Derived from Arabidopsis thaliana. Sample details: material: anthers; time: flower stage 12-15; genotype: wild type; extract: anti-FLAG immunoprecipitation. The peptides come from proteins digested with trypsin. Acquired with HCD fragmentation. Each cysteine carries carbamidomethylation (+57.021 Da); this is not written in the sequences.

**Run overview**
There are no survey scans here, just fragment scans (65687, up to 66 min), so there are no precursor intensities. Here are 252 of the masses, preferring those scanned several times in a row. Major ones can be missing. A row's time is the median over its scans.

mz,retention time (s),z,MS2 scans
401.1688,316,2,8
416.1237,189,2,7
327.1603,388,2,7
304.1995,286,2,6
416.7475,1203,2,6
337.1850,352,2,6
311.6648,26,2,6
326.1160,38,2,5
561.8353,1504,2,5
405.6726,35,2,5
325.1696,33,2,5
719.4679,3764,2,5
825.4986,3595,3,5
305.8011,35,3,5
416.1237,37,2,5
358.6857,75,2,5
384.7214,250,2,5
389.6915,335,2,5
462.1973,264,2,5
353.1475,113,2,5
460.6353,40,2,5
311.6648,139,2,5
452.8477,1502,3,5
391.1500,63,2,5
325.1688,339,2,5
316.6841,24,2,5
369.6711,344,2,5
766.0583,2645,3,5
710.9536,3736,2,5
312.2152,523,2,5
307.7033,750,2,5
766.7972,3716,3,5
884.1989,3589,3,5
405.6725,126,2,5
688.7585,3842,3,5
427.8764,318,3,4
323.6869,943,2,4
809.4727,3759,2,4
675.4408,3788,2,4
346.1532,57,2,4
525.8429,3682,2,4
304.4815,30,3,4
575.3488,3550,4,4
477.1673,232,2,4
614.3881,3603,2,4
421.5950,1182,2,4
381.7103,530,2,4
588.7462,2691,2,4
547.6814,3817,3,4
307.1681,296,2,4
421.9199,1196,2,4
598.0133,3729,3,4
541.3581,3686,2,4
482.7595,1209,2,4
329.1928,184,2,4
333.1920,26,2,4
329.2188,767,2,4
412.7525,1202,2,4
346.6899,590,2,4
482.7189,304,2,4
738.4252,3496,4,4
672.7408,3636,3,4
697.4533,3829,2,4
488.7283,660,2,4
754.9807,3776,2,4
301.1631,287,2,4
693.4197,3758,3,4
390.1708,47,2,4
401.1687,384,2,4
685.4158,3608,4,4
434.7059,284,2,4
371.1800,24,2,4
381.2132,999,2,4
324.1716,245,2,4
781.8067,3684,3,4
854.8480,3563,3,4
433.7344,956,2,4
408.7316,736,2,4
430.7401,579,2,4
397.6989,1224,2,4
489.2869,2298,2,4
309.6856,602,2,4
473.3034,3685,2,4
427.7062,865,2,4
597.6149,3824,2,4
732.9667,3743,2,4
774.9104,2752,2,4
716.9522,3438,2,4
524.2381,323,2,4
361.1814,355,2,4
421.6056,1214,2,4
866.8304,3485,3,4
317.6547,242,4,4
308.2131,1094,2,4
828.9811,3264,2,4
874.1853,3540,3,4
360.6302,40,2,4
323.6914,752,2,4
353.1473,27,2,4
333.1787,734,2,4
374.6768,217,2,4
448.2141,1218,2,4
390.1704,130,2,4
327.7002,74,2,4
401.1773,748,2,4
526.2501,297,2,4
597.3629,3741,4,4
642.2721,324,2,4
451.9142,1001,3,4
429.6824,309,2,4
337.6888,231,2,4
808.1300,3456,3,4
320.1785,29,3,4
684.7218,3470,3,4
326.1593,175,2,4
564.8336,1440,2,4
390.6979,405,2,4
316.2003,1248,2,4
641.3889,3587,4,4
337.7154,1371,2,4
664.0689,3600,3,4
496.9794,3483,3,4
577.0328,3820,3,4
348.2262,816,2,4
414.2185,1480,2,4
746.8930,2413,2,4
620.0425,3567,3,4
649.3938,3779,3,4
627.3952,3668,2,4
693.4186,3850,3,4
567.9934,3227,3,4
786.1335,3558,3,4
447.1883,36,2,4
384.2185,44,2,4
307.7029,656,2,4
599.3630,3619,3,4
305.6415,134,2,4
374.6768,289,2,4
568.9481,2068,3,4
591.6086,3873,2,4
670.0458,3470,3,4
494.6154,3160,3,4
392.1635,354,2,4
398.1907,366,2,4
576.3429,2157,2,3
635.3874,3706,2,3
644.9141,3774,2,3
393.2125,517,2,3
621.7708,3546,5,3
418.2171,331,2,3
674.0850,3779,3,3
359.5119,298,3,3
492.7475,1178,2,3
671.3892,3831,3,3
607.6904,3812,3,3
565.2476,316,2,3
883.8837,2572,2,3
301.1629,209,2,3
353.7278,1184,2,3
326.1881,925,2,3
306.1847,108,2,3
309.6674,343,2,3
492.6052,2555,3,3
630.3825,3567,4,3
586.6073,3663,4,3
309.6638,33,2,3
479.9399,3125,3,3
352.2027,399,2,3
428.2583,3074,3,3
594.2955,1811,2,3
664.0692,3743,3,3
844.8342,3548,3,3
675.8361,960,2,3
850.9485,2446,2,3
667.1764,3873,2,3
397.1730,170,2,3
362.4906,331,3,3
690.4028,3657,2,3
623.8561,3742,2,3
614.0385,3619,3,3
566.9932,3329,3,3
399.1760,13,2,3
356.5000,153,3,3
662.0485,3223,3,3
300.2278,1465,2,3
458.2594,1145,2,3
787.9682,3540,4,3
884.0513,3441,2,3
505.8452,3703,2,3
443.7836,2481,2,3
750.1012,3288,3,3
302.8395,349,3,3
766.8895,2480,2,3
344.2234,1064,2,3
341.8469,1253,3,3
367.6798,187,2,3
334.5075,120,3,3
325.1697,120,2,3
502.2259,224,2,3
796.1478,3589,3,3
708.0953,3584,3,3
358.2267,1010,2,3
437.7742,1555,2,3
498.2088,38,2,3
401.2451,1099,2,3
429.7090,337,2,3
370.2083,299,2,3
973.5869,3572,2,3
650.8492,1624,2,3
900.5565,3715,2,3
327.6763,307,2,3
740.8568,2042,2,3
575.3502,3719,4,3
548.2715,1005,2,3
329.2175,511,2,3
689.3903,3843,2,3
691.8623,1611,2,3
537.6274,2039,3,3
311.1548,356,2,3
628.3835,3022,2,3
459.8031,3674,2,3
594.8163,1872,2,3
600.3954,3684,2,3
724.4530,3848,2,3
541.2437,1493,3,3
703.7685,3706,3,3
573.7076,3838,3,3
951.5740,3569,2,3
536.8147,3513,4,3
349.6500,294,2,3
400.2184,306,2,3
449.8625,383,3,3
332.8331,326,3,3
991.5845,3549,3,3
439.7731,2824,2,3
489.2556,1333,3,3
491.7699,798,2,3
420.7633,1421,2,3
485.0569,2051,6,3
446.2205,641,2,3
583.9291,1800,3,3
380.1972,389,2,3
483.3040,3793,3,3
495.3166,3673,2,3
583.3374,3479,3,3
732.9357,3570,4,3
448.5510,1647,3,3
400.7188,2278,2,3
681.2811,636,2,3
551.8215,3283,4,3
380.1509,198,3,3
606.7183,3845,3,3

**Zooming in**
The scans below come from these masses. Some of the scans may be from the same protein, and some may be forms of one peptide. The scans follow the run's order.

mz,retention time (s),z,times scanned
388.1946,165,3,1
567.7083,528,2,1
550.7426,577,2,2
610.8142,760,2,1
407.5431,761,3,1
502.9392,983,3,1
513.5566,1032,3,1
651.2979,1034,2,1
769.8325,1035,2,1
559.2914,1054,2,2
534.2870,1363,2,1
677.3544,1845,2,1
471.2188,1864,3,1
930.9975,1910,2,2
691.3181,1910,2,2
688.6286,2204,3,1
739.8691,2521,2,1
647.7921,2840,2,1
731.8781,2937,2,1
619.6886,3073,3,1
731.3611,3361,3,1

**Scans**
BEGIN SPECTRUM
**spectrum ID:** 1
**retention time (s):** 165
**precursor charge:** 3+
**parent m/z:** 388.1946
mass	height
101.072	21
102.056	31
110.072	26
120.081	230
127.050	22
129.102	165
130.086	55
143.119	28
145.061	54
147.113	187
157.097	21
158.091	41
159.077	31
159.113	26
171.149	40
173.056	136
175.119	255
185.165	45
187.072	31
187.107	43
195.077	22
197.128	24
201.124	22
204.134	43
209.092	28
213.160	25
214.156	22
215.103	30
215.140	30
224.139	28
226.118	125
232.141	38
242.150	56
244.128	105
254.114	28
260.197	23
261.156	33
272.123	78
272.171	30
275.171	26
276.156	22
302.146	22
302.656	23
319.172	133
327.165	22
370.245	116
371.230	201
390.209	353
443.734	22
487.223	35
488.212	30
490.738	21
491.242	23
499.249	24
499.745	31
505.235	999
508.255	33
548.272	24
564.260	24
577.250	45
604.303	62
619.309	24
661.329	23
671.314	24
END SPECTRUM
Putative peptide: KATEGQGSEQK
Probability: 0.90
Protein: Antithrombin-III (SERPINC1, P41361, Bos taurus), a common contaminant
Assigned peaks:
  101.072 immonium Q
  102.056 immonium E
  129.102 y_1-18
  130.086 y_1-17
  147.113 y_1
  244.128 b_5(2+)
  275.171 y_2
  491.242 y_4

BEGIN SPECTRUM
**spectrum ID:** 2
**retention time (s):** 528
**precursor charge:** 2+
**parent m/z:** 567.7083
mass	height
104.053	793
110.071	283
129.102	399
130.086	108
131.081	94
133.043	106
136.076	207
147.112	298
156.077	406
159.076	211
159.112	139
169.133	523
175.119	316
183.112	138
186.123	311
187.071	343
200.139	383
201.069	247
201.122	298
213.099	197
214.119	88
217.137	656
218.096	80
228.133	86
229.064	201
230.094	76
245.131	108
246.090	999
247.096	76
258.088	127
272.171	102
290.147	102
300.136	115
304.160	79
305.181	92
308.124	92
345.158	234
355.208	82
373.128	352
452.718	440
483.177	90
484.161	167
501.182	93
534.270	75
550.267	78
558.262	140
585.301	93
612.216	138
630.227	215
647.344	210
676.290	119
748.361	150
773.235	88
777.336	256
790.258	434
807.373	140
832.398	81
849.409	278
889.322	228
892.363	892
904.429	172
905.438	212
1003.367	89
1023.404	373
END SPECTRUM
Putative peptide: MNVCEQCGH
Probability: 0.99
Protein: Acetyl-coenzyme A carboxylase carboxyl transferase subunit beta, chloroplastic (accD, P56765)
Assigned peaks:
  104.053 immonium M
  110.071 immonium H
  133.043 immonium C(cam)
  156.077 y_1
  213.099 y_2
  218.096 a_2
  229.064 b_2-17
  246.090 b_2
  345.158 b_3
  373.128 y_3
  483.177 y_4-18
  484.161 y_4-17
  501.182 y_4
  612.216 y_5-18
  630.227 y_5
  773.235 y_6-17
  790.258 y_6
  889.322 y_7
  1003.367 y_8

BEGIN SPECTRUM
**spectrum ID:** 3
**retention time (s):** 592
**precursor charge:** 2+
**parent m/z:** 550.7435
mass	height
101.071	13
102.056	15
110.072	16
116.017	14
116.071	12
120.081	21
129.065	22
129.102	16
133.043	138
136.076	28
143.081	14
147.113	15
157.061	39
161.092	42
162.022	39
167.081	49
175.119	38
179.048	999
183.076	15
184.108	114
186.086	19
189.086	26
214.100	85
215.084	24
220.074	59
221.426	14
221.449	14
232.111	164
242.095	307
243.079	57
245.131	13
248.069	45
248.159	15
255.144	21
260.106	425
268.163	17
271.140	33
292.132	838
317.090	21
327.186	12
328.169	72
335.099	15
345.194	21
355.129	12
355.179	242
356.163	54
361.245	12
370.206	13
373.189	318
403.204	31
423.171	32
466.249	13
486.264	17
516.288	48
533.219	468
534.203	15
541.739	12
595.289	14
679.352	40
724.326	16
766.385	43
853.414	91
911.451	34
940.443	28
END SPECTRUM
Putative peptide: CSSSYLNNR
Probability: 0.90
Protein: Acetyl-coenzyme A carboxylase carboxyl transferase subunit beta, chloroplastic (accD, P56765)
Assigned peaks:
  133.043 a_1
  136.076 immonium Y
  175.119 y_1
  220.074 a_2
  248.069 b_2
  317.090 b_3-18
  335.099 b_3
  403.204 y_3
  516.288 y_4
  541.739 precursor-18(2+)
  679.352 y_5
  766.385 y_6
  853.414 y_7
  940.443 y_8

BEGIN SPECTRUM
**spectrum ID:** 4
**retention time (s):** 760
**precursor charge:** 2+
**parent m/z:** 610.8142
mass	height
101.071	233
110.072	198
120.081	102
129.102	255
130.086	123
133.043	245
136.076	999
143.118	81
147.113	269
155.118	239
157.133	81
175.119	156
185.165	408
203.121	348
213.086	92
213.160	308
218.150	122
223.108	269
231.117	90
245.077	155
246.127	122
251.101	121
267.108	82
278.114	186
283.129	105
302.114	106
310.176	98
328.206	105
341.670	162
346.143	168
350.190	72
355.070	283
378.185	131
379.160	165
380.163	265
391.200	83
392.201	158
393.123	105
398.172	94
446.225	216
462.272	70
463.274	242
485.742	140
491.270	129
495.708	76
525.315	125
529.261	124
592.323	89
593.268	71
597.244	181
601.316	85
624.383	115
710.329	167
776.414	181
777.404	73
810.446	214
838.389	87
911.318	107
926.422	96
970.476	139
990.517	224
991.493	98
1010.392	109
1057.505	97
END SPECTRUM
Putative peptide: VMDVTVEDGKK
Probability: 0.90
Protein: D-amino-acid transaminase, chloroplastic (DAAT, Q8L493)
Assigned peaks:
  129.102 y_1-18
  130.086 y_1-17
  147.113 y_1
  203.121 a_2
  231.117 b_2
  346.143 b_3
  776.414 y_7
  990.517 y_9

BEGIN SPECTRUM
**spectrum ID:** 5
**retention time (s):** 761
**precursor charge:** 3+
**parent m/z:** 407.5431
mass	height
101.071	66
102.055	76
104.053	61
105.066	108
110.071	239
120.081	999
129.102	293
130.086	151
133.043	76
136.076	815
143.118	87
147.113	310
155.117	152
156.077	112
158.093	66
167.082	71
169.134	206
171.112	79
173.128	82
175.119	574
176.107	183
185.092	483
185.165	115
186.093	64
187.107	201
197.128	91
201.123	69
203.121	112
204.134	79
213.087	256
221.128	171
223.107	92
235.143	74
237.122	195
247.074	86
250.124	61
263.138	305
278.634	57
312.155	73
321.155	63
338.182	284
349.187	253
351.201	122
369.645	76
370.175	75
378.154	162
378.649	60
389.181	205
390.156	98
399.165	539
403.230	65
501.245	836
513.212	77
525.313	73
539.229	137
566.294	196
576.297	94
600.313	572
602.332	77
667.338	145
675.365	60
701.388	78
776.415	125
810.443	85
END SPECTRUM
Putative peptide: VMDVTVEDGKK
Probability: 0.90
Protein: D-amino-acid transaminase, chloroplastic (DAAT, Q8L493)
Assigned peaks:
  102.055 immonium E
  104.053 immonium M
  129.102 y_1-18
  130.086 y_1-17
  147.113 y_1
  203.121 a_2
  338.182 y_6(2+)
  576.297 y_5
  675.365 y_6
  776.415 y_7

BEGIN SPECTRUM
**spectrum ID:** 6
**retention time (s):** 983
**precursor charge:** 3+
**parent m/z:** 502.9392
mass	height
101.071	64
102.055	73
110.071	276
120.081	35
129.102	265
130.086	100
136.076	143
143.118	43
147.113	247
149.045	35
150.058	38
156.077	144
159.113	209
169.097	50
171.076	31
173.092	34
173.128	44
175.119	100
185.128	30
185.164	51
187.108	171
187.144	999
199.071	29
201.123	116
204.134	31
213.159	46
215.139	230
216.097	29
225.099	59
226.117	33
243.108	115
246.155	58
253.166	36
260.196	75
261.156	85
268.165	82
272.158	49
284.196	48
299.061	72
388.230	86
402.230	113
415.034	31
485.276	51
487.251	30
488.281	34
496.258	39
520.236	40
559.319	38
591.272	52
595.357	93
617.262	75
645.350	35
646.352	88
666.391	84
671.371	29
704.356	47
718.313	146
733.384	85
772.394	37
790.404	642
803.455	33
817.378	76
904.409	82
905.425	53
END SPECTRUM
Putative peptide: LRPLDAHLAGSDNK
Probability: 0.99
Protein: Dem-like protein (At4g33400, Q9SZB7)
Assigned peaks:
  110.071 immonium H
  129.102 y_1-18
  130.086 y_1-17
  147.113 y_1
  175.119 b_3-18(2+)
  216.097 internal AGS
  253.166 b_2-17
  261.156 y_2
  402.230 b_7(2+)
  520.236 y_5
  591.272 y_6
  595.357 b_5
  666.391 b_6
  704.356 y_7
  803.455 b_7
Further peaks fit a co-eluting peptide: TLGSSALEAR/2 at m/z 502.77, with b_2 215.139, y_2 246.155, b_3 272.158, y_4 488.281, y_5 559.319, y_6 646.352, y_7 733.384, y_8 790.404

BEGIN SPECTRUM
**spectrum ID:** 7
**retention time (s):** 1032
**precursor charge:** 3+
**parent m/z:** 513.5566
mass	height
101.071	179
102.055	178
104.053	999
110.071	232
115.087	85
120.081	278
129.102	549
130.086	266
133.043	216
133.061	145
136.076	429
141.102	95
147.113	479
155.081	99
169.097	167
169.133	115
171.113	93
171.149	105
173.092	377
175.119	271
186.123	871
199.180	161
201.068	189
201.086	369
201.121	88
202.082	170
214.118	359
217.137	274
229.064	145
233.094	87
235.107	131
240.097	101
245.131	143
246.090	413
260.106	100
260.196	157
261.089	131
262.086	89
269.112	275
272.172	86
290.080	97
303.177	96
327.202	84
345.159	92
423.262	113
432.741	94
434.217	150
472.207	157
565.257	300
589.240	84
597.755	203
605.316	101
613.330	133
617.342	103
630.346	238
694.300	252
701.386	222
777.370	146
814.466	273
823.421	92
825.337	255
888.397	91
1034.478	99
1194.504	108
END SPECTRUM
Compared with scan 2, this peptide measures about 404.25 Da heavier. The peaks in common include scan 2's b_2 and b_3. Moved by the same mass: scan 2's y_2 to 617.342 (y_5 here), y_3 to 777.370 (y_6 here), y_5 to 1034.478 (y_8 here), y_6 to 1194.504 (y_9 here).
Putative peptide: MNVCEQCGHYLK
Probability: 0.99
Protein: Acetyl-coenzyme A carboxylase carboxyl transferase subunit beta, chloroplastic (accD, P56765)
Assigned peaks:
  101.071 immonium Q
  102.055 immonium E
  104.053 immonium M
  110.071 immonium H
  129.102 y_1-18
  130.086 y_1-17
  133.043 immonium C(cam)
  136.076 immonium Y
  147.113 y_1
  229.064 b_2-17
  246.090 b_2
  260.196 y_2
  345.159 b_3
  423.262 y_3
  589.240 y_9-17(2+)
  597.755 y_9(2+)
  617.342 y_5
  777.370 y_6
  888.397 y_7-17
  1034.478 y_8
  1194.504 y_9

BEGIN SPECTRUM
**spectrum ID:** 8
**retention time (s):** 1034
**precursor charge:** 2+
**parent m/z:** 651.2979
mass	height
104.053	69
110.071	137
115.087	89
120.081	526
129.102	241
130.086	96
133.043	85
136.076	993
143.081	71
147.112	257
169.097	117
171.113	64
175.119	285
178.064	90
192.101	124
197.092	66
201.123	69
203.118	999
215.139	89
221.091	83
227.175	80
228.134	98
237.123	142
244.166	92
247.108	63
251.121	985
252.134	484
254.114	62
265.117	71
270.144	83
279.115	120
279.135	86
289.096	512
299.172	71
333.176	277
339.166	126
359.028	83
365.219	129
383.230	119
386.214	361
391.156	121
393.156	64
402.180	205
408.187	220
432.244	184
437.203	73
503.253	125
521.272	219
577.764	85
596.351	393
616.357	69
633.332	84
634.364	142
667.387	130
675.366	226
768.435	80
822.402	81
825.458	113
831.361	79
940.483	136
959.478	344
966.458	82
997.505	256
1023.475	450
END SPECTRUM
Putative peptide: FMGGSM[+15.9949]GSVVGEK
Probability: 0.99
Protein: Acetyl-coenzyme A carboxylase carboxyl transferase subunit beta, chloroplastic (accD, P56765)
Assigned peaks:
  104.053 immonium M
  120.081 immonium F
  129.102 y_1-18
  130.086 y_1-17
  147.112 y_1
  251.121 a_2
  279.115 b_2
  333.176 y_3
  393.156 b_4
  432.244 y_4
  577.764 y_12(2+)
  675.366 y_7
  822.402 y_8
  959.478 y_11-64
  966.458 y_10
  1023.475 y_11

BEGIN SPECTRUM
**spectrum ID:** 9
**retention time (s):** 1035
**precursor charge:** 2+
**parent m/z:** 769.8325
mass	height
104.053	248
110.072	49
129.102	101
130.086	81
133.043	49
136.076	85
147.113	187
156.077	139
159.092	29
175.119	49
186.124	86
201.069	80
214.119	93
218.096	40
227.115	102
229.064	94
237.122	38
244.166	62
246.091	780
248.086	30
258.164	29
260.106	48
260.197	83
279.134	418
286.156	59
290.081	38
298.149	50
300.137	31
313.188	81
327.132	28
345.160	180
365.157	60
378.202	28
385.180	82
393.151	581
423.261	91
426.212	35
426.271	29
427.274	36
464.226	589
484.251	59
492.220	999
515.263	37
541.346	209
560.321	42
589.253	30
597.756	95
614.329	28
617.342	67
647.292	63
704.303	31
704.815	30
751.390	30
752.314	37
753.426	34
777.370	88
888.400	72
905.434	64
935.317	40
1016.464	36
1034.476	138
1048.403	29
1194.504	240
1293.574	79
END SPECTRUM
Same neutral mass as scan 7, in a different charge state and at about the same time. The peaks in common include that scan's y_1, y_2, y_3, y_5, y_6, y_8, y_9 and y_9(2+).
Putative peptide: MNVCEQCGHYLK
Probability: 0.99
Protein: Acetyl-coenzyme A carboxylase carboxyl transferase subunit beta, chloroplastic (accD, P56765)
Assigned peaks:
  104.053 immonium M
  110.072 immonium H
  129.102 y_1-18
  130.086 y_1-17
  133.043 immonium C(cam)
  136.076 immonium Y
  147.113 y_1
  218.096 a_2
  229.064 b_2-17
  246.091 b_2
  260.197 y_2
  345.160 b_3
  423.261 y_3
  560.321 y_4
  597.756 y_9(2+)
  617.342 y_5
  647.292 y_10(2+)
  777.370 y_6
  888.400 y_7-17
  905.434 y_7
  1016.464 y_8-18
  1034.476 y_8
  1194.504 y_9
  1293.574 y_10

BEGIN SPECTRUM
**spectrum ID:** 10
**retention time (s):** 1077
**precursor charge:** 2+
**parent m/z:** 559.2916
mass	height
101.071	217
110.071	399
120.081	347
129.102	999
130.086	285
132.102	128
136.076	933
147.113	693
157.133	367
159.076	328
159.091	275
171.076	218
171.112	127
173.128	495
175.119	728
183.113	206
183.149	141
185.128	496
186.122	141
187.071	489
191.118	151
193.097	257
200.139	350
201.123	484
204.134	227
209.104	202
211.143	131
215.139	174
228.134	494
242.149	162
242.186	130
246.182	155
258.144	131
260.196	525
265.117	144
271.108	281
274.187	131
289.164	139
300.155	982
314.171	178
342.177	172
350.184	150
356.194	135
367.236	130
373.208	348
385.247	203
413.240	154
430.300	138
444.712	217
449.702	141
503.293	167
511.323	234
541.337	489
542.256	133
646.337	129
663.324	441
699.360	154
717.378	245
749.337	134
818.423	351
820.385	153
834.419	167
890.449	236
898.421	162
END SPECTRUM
Putative peptide: LNNLCTLNR
Probability: 0.90
Protein: AT3g15450/MJK13_11 (MJK13.11, Q9LE80)
Assigned peaks:
  175.119 y_1
  200.139 a_2
  228.134 b_2
  289.164 y_2
  342.177 b_3
  503.293 y_4
  663.324 y_5
  890.449 y_7
Further peaks fit a co-eluting peptide: DALTAEEIQK/2 at m/z 559.29, with y_1 147.113, b_2 187.071, b_3 300.155, y_5 646.337, y_6 717.378, y_7 818.423

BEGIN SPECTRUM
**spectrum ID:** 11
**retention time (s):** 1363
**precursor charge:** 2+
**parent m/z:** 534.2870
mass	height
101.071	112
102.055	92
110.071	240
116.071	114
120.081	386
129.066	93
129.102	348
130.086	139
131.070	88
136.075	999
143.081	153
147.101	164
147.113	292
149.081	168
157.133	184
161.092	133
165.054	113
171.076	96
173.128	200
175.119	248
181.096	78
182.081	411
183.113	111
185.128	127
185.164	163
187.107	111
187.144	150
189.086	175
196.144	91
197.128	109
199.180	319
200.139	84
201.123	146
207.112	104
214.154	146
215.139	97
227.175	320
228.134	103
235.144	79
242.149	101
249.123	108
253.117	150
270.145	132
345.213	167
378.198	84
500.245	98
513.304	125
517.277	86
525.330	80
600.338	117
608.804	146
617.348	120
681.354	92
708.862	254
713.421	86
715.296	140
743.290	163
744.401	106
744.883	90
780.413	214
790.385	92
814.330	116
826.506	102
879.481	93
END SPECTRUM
Putative peptide: STVYLEVEK
Probability: 0.99
Protein: Gamma carbonic anhydrase-like 1, mitochondrial (GAMMACAL1, Q9FMV1)
Assigned peaks:
  102.055 immonium E
  129.102 y_1-18
  130.086 y_1-17
  136.075 immonium Y
  147.113 y_1
  161.092 a_2
  171.076 b_2-18
  189.086 b_2
  270.145 b_3-18
  617.348 y_5
  780.413 y_6
  879.481 y_7

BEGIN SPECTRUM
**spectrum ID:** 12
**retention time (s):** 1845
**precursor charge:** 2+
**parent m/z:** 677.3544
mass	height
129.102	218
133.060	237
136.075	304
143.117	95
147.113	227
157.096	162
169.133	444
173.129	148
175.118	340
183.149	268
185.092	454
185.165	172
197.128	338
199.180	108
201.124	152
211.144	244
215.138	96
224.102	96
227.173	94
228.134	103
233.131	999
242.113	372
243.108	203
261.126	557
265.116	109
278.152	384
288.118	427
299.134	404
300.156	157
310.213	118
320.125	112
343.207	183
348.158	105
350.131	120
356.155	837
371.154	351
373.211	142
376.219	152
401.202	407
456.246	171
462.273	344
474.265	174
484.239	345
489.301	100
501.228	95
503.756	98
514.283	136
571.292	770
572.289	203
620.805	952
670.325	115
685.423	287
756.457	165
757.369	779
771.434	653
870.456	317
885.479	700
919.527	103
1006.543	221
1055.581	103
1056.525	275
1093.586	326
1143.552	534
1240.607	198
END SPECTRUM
Putative peptide: IPSGELWGGNPAR
Probability: 0.90
Protein: Gamma carbonic anhydrase-like 1, mitochondrial (GAMMACAL1, Q9FMV1) (or a close relative)
Assigned peaks:
  175.118 y_1
  183.149 a_2
  211.144 b_2
  224.102 internal PSG-18
  242.113 internal PSG
  300.156 internal GEL
  343.207 y_3
  371.154 internal PSGE
  456.246 a_5
  484.239 b_5
  571.292 y_6
  620.805 y_12(2+)
  757.369 y_7
  870.456 y_8
  1056.525 y_10
  1143.552 y_11
  1240.607 y_12

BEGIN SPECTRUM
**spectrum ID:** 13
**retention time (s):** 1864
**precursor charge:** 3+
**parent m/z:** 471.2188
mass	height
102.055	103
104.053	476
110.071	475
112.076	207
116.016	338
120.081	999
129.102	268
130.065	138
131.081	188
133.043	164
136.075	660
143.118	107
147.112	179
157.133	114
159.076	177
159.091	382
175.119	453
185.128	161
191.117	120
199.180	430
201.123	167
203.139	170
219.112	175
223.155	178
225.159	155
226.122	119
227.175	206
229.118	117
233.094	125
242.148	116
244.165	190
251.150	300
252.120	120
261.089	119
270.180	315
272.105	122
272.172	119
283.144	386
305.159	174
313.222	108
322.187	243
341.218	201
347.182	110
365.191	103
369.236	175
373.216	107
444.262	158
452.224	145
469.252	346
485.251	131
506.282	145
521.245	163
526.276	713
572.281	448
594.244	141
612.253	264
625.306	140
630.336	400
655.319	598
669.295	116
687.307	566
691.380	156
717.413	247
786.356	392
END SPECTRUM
Putative peptide: HINSCIDSYFR
Probability: 0.99
Protein: Acetyl-coenzyme A carboxylase carboxyl transferase subunit beta, chloroplastic (accD, P56765)
Assigned peaks:
  110.071 immonium H
  120.081 immonium F
  133.043 immonium C(cam)
  136.075 immonium Y
  175.119 y_1
  223.155 a_2
  251.150 b_2
  305.159 y_2-17
  322.187 y_2
  347.182 b_3-18
  365.191 b_3
  452.224 b_4
  485.251 y_3
  572.281 y_4
  594.244 b_5-18
  612.253 b_5
  669.295 y_5-18
  687.307 y_5

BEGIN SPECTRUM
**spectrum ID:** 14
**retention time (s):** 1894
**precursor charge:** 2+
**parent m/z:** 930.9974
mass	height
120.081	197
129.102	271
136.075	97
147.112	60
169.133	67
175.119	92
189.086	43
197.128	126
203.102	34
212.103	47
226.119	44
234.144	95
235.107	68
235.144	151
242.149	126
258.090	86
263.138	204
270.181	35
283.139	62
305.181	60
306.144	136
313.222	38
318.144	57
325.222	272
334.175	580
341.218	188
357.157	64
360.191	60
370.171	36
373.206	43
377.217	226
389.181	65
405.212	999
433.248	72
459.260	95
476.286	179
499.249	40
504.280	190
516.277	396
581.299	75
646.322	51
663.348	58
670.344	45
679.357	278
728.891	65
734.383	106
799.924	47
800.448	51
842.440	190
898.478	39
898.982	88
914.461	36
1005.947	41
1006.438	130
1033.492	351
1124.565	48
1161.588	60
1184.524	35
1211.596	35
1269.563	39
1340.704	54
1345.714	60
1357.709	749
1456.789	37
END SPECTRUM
Putative peptide: VYAAVPVKPSDAFPNASK
Probability: 0.99
Protein: Elongation factor 1-beta 2 (At5g19510, Q9SCX3)
Assigned peaks:
  120.081 immonium F
  129.102 y_1-18
  136.075 immonium Y
  147.112 y_1
  169.133 internal VP-28
  197.128 internal VP
  212.103 internal PN
  234.144 y_2
  235.107 internal YA
  235.144 a_2
  242.149 internal AAV
  263.138 b_2
  283.139 internal PNA
  305.181 y_3
  306.144 internal YAA
  325.222 internal PVK
  334.175 b_3
  370.171 internal PNAS
  377.217 a_4
  405.212 b_4
  476.286 a_5
  499.249 y_5-17
  504.280 b_5
  516.277 y_5
  581.299 y_11(2+)
  646.322 y_6-17
  663.348 y_6
  679.357 y_13(2+)
  728.891 y_14(2+)
  734.383 y_7
  799.924 y_16(2+)
  1033.492 y_10
  1161.588 y_11
  1345.714 b_13
  1357.709 y_13
  1456.789 y_14

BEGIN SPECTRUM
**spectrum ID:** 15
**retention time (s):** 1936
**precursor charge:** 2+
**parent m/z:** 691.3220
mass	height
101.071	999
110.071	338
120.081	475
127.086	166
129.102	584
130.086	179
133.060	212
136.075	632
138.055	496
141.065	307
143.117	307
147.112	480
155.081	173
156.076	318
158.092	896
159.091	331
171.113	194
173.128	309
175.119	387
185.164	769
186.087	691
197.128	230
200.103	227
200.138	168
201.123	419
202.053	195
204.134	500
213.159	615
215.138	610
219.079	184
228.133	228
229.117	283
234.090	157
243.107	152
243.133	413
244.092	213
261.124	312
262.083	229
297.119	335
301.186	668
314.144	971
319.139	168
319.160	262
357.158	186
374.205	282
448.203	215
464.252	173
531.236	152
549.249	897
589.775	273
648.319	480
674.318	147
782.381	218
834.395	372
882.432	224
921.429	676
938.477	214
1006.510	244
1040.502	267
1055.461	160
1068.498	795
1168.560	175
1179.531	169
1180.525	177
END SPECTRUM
Putative peptide: NAQFSWVTEDGK
Probability: 0.99
Protein: Dem-like protein (At4g33400, Q9SZB7)
Assigned peaks:
  101.071 immonium Q
  120.081 immonium F
  129.102 y_1-18
  130.086 y_1-17
  147.112 y_1
  158.092 a_2
  159.091 immonium W
  186.087 b_2
  204.134 y_2
  297.119 b_3-17
  314.144 b_3
  319.160 y_3
  448.203 y_4
  531.236 y_5-18
  549.249 y_5
  589.775 y_10-18(2+)
  648.319 y_6
  834.395 y_7
  921.429 y_8
  1068.498 y_9
  1179.531 y_10-17
  1180.525 y_10-17 13C

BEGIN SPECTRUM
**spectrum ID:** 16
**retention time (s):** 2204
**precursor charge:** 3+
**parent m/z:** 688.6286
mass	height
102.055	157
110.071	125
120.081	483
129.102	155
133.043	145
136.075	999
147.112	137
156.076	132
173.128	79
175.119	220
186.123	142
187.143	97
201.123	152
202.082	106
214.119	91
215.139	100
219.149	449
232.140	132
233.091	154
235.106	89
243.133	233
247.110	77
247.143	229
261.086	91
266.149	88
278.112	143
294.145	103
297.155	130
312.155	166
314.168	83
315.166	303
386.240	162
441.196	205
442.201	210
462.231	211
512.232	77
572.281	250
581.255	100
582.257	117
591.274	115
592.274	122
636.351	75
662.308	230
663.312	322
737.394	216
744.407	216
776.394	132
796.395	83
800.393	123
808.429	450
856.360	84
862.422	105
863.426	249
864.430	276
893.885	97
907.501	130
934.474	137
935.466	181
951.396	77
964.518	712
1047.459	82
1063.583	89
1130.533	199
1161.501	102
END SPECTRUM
Putative peptide: YNCTNHINSCIDSYFR
Probability: 0.90
Protein: Acetyl-coenzyme A carboxylase carboxyl transferase subunit beta, chloroplastic (accD, P56765)
Assigned peaks:
  110.071 immonium H
  120.081 immonium F
  133.043 immonium C(cam)
  136.075 immonium Y
  175.119 y_1
  243.133 y_3(2+)
  261.086 b_2-17
  278.112 b_2
  572.281 y_4
  581.255 y_9(2+)
  800.393 y_6
  893.885 y_14(2+)
  1047.459 y_8
  1161.501 y_9
Further peaks fit a co-eluting peptide: ISNVGVATSLNFR/2 at m/z 689.38, with b_2 201.123, b_3 315.166, y_6 737.394, y_7 808.429, y_8 907.501, y_9 964.518, y_10 1063.583

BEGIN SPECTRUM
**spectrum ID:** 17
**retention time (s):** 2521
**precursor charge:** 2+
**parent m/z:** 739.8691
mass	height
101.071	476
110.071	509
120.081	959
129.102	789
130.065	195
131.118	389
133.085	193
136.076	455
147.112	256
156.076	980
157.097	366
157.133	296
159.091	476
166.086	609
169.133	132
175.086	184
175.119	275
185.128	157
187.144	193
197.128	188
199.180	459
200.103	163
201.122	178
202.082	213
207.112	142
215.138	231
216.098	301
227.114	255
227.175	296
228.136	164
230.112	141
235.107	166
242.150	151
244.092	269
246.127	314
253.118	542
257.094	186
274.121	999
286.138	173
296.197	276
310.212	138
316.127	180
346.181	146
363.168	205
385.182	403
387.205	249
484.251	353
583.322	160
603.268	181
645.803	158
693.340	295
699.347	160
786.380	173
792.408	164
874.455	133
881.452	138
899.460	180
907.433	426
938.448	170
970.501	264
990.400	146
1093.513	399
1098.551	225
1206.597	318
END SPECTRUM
Putative peptide: ALNELNFM[+15.9949]ALNGR
Probability: 0.55
Protein: Polyadenylate-binding protein 8 (PAB8, Q9FXA2), if the peptide is right
Assigned peaks:
  120.081 immonium F
  157.133 a_2
  175.119 y_1
  185.128 b_2
  346.181 y_3
  874.455 y_8-64
  938.448 y_8

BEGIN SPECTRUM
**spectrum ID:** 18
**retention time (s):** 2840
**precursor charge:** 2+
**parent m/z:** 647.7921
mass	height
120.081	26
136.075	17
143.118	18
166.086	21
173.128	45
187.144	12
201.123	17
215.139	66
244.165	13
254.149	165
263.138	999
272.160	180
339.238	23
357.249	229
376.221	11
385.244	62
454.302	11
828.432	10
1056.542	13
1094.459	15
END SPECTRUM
Putative peptide: TVDYFMDFTR
Probability: 0.60
Protein: Galactolipid galactosyltransferase SFR2, chloroplastic (SFR2, Q93Y07), if the peptide is right
Assigned peaks:
  120.081 immonium F
  136.075 immonium Y
  173.128 a_2
  201.123 b_2
  1094.459 y_8

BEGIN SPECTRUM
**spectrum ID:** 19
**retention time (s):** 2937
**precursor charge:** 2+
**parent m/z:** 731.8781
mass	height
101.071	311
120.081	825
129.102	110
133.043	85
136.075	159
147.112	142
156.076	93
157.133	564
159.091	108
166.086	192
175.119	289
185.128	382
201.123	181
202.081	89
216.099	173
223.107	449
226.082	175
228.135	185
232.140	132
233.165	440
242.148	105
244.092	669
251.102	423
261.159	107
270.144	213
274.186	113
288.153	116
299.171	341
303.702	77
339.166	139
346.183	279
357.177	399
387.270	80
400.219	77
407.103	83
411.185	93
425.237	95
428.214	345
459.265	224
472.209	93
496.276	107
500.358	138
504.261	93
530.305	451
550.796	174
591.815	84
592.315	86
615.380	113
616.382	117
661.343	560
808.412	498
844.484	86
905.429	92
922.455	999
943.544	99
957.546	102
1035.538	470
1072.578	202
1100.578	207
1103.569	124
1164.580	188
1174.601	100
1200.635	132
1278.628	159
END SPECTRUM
Putative peptide: ALNELNFMALNGR
Probability: 0.99
Protein: Polyadenylate-binding protein 8 (PAB8, Q9FXA2)
Assigned peaks:
  120.081 immonium F
  157.133 a_2
  175.119 y_1
  185.128 b_2
  216.099 internal NE-28
  226.082 internal NE-18
  228.135 internal LN
  232.140 y_2
  244.092 internal NE
  299.171 b_3
  339.166 internal LNE-18
  346.183 y_3
  357.177 internal LNE
  400.219 a_4
  411.185 b_4-17
  428.214 b_4
  459.265 y_4
  530.305 y_5
  661.343 y_6
  808.412 y_7
  905.429 y_8-17
  922.455 y_8
  1035.538 y_9
  1164.580 y_10
  1278.628 y_11

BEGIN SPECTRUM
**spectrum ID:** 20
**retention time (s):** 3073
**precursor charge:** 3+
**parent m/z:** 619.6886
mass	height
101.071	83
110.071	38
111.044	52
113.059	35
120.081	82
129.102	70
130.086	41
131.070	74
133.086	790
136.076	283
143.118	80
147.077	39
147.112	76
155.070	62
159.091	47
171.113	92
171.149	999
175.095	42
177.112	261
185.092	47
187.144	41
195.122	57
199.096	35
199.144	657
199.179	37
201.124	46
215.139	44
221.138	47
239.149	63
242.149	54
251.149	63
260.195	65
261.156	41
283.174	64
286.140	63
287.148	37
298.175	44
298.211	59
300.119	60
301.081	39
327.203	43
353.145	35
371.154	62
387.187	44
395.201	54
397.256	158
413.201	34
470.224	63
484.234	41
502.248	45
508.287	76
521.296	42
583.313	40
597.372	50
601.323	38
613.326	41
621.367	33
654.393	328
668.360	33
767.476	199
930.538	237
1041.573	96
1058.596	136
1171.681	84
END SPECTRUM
Putative peptide: VVVADTTLQYLGSIHLK
Probability: 0.99
Protein: Anaerobic nitrite reductase AHB2 (AHB2, O24521)
Assigned peaks:
  101.071 immonium Q
  110.071 immonium H
  129.102 y_1-18
  130.086 y_1-17
  136.076 immonium Y
  143.118 internal VA-28
  147.112 y_1
  171.113 internal VA
  171.149 a_2
  187.144 internal TL-28
  199.144 b_2
  201.124 internal SI
  215.139 internal TL
  242.149 internal LQ
  251.149 internal IH
  260.195 y_2
  286.140 internal VAD
  298.211 b_3
  387.187 internal VADT
  395.201 internal GSIH
  397.256 y_3
  597.372 y_5
  654.393 y_6
  668.360 b_7-18
  767.476 y_7
  930.538 y_8
  1041.573 y_9-17
  1058.596 y_9
  1171.681 y_10

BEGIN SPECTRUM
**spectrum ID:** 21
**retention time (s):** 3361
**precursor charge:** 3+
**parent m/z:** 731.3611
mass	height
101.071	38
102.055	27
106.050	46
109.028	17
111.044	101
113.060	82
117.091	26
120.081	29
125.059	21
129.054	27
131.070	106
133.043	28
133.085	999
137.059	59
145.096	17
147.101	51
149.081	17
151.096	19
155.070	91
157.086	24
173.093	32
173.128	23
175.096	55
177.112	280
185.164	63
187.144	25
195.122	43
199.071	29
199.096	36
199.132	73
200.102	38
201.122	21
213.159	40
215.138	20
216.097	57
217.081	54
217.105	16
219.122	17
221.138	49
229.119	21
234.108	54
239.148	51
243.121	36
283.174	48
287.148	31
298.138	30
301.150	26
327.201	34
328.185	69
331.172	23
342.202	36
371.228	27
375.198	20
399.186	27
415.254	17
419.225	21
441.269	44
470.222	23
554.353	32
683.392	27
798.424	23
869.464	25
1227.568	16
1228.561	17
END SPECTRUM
Putative peptide: VLDLLEDACESLLDSITAQS
Probability: 0.90
Protein: acid phosphatase (At3g44620, F4J355)
Assigned peaks:
  101.071 immonium Q
  102.055 immonium E
  106.050 y_1
  133.043 immonium C(cam)
  185.164 a_2
  213.159 b_2
  216.097 y_2-18
  217.081 y_2-17
  234.108 y_2
  328.185 b_3
  441.269 b_4
  554.353 b_5
  683.392 b_6
  798.424 b_7
  869.464 b_8

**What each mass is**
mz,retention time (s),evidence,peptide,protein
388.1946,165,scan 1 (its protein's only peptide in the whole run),KATEGQGSEQK,"SERPINC1 of Bos taurus, a contaminant (rests on one peptide)"
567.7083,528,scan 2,MNVCEQCGH,accD
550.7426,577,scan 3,CSSSYLNNR,accD
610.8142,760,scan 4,VMDVTVEDGKK,DAAT
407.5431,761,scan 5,VMDVTVEDGKK,DAAT
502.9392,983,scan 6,LRPLDAHLAGSDNK,Dem-like protein (Q9SZB7)
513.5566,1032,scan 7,MNVCEQCGHYLK,accD
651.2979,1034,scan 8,FMGGSM[+15.9949]GSVVGEK,accD
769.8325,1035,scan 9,MNVCEQCGHYLK,accD
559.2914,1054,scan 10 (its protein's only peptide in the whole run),LNNLCTLNR,MJK13.11 (rests on one peptide)
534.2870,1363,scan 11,STVYLEVEK,GAMMACAL1
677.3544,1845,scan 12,IPSGELWGGNPAR,GAMMACAL1 (or a close relative)
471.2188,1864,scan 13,HINSCIDSYFR,accD
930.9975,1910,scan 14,VYAAVPVKPSDAFPNASK,At5g19510
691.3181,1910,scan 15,NAQFSWVTEDGK,Dem-like protein (Q9SZB7)
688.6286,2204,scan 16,YNCTNHINSCIDSYFR,accD
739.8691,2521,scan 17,ALNELNFM[+15.9949]ALNGR (uncertain),"PAB8, if the peptide is right"
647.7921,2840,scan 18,TVDYFMDFTR (uncertain),"SFR2, if the peptide is right"
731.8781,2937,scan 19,ALNELNFMALNGR,PAB8
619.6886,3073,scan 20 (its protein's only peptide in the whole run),VVVADTTLQYLGSIHLK,AHB2 (rests on one peptide)
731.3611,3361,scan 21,VLDLLEDACESLLDSITAQS,acid phosphatase (F4J355)

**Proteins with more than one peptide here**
- Scans 2, 3, 7, 8, 9, 13 and 16: 6 peptides of Acetyl-coenzyme A carboxylase carboxyl transferase subunit beta, chloroplastic (accD, P56765). These scans cover residues 122-130, 148-163, 244-255 and 331-343 of its 488 residues.
- Scans 6 and 15: 2 peptides of Dem-like protein (At4g33400, Q9SZB7). These scans cover residues 531-544 and 547-558 of its 645 residues.
- Scans 11 and 12: 2 peptides of Gamma carbonic anhydrase-like 1, mitochondrial (GAMMACAL1, Q9FMV1). These scans cover residues 188-200 and 235-243 of its 252 residues. 1 of the peptides could also come from a close relative.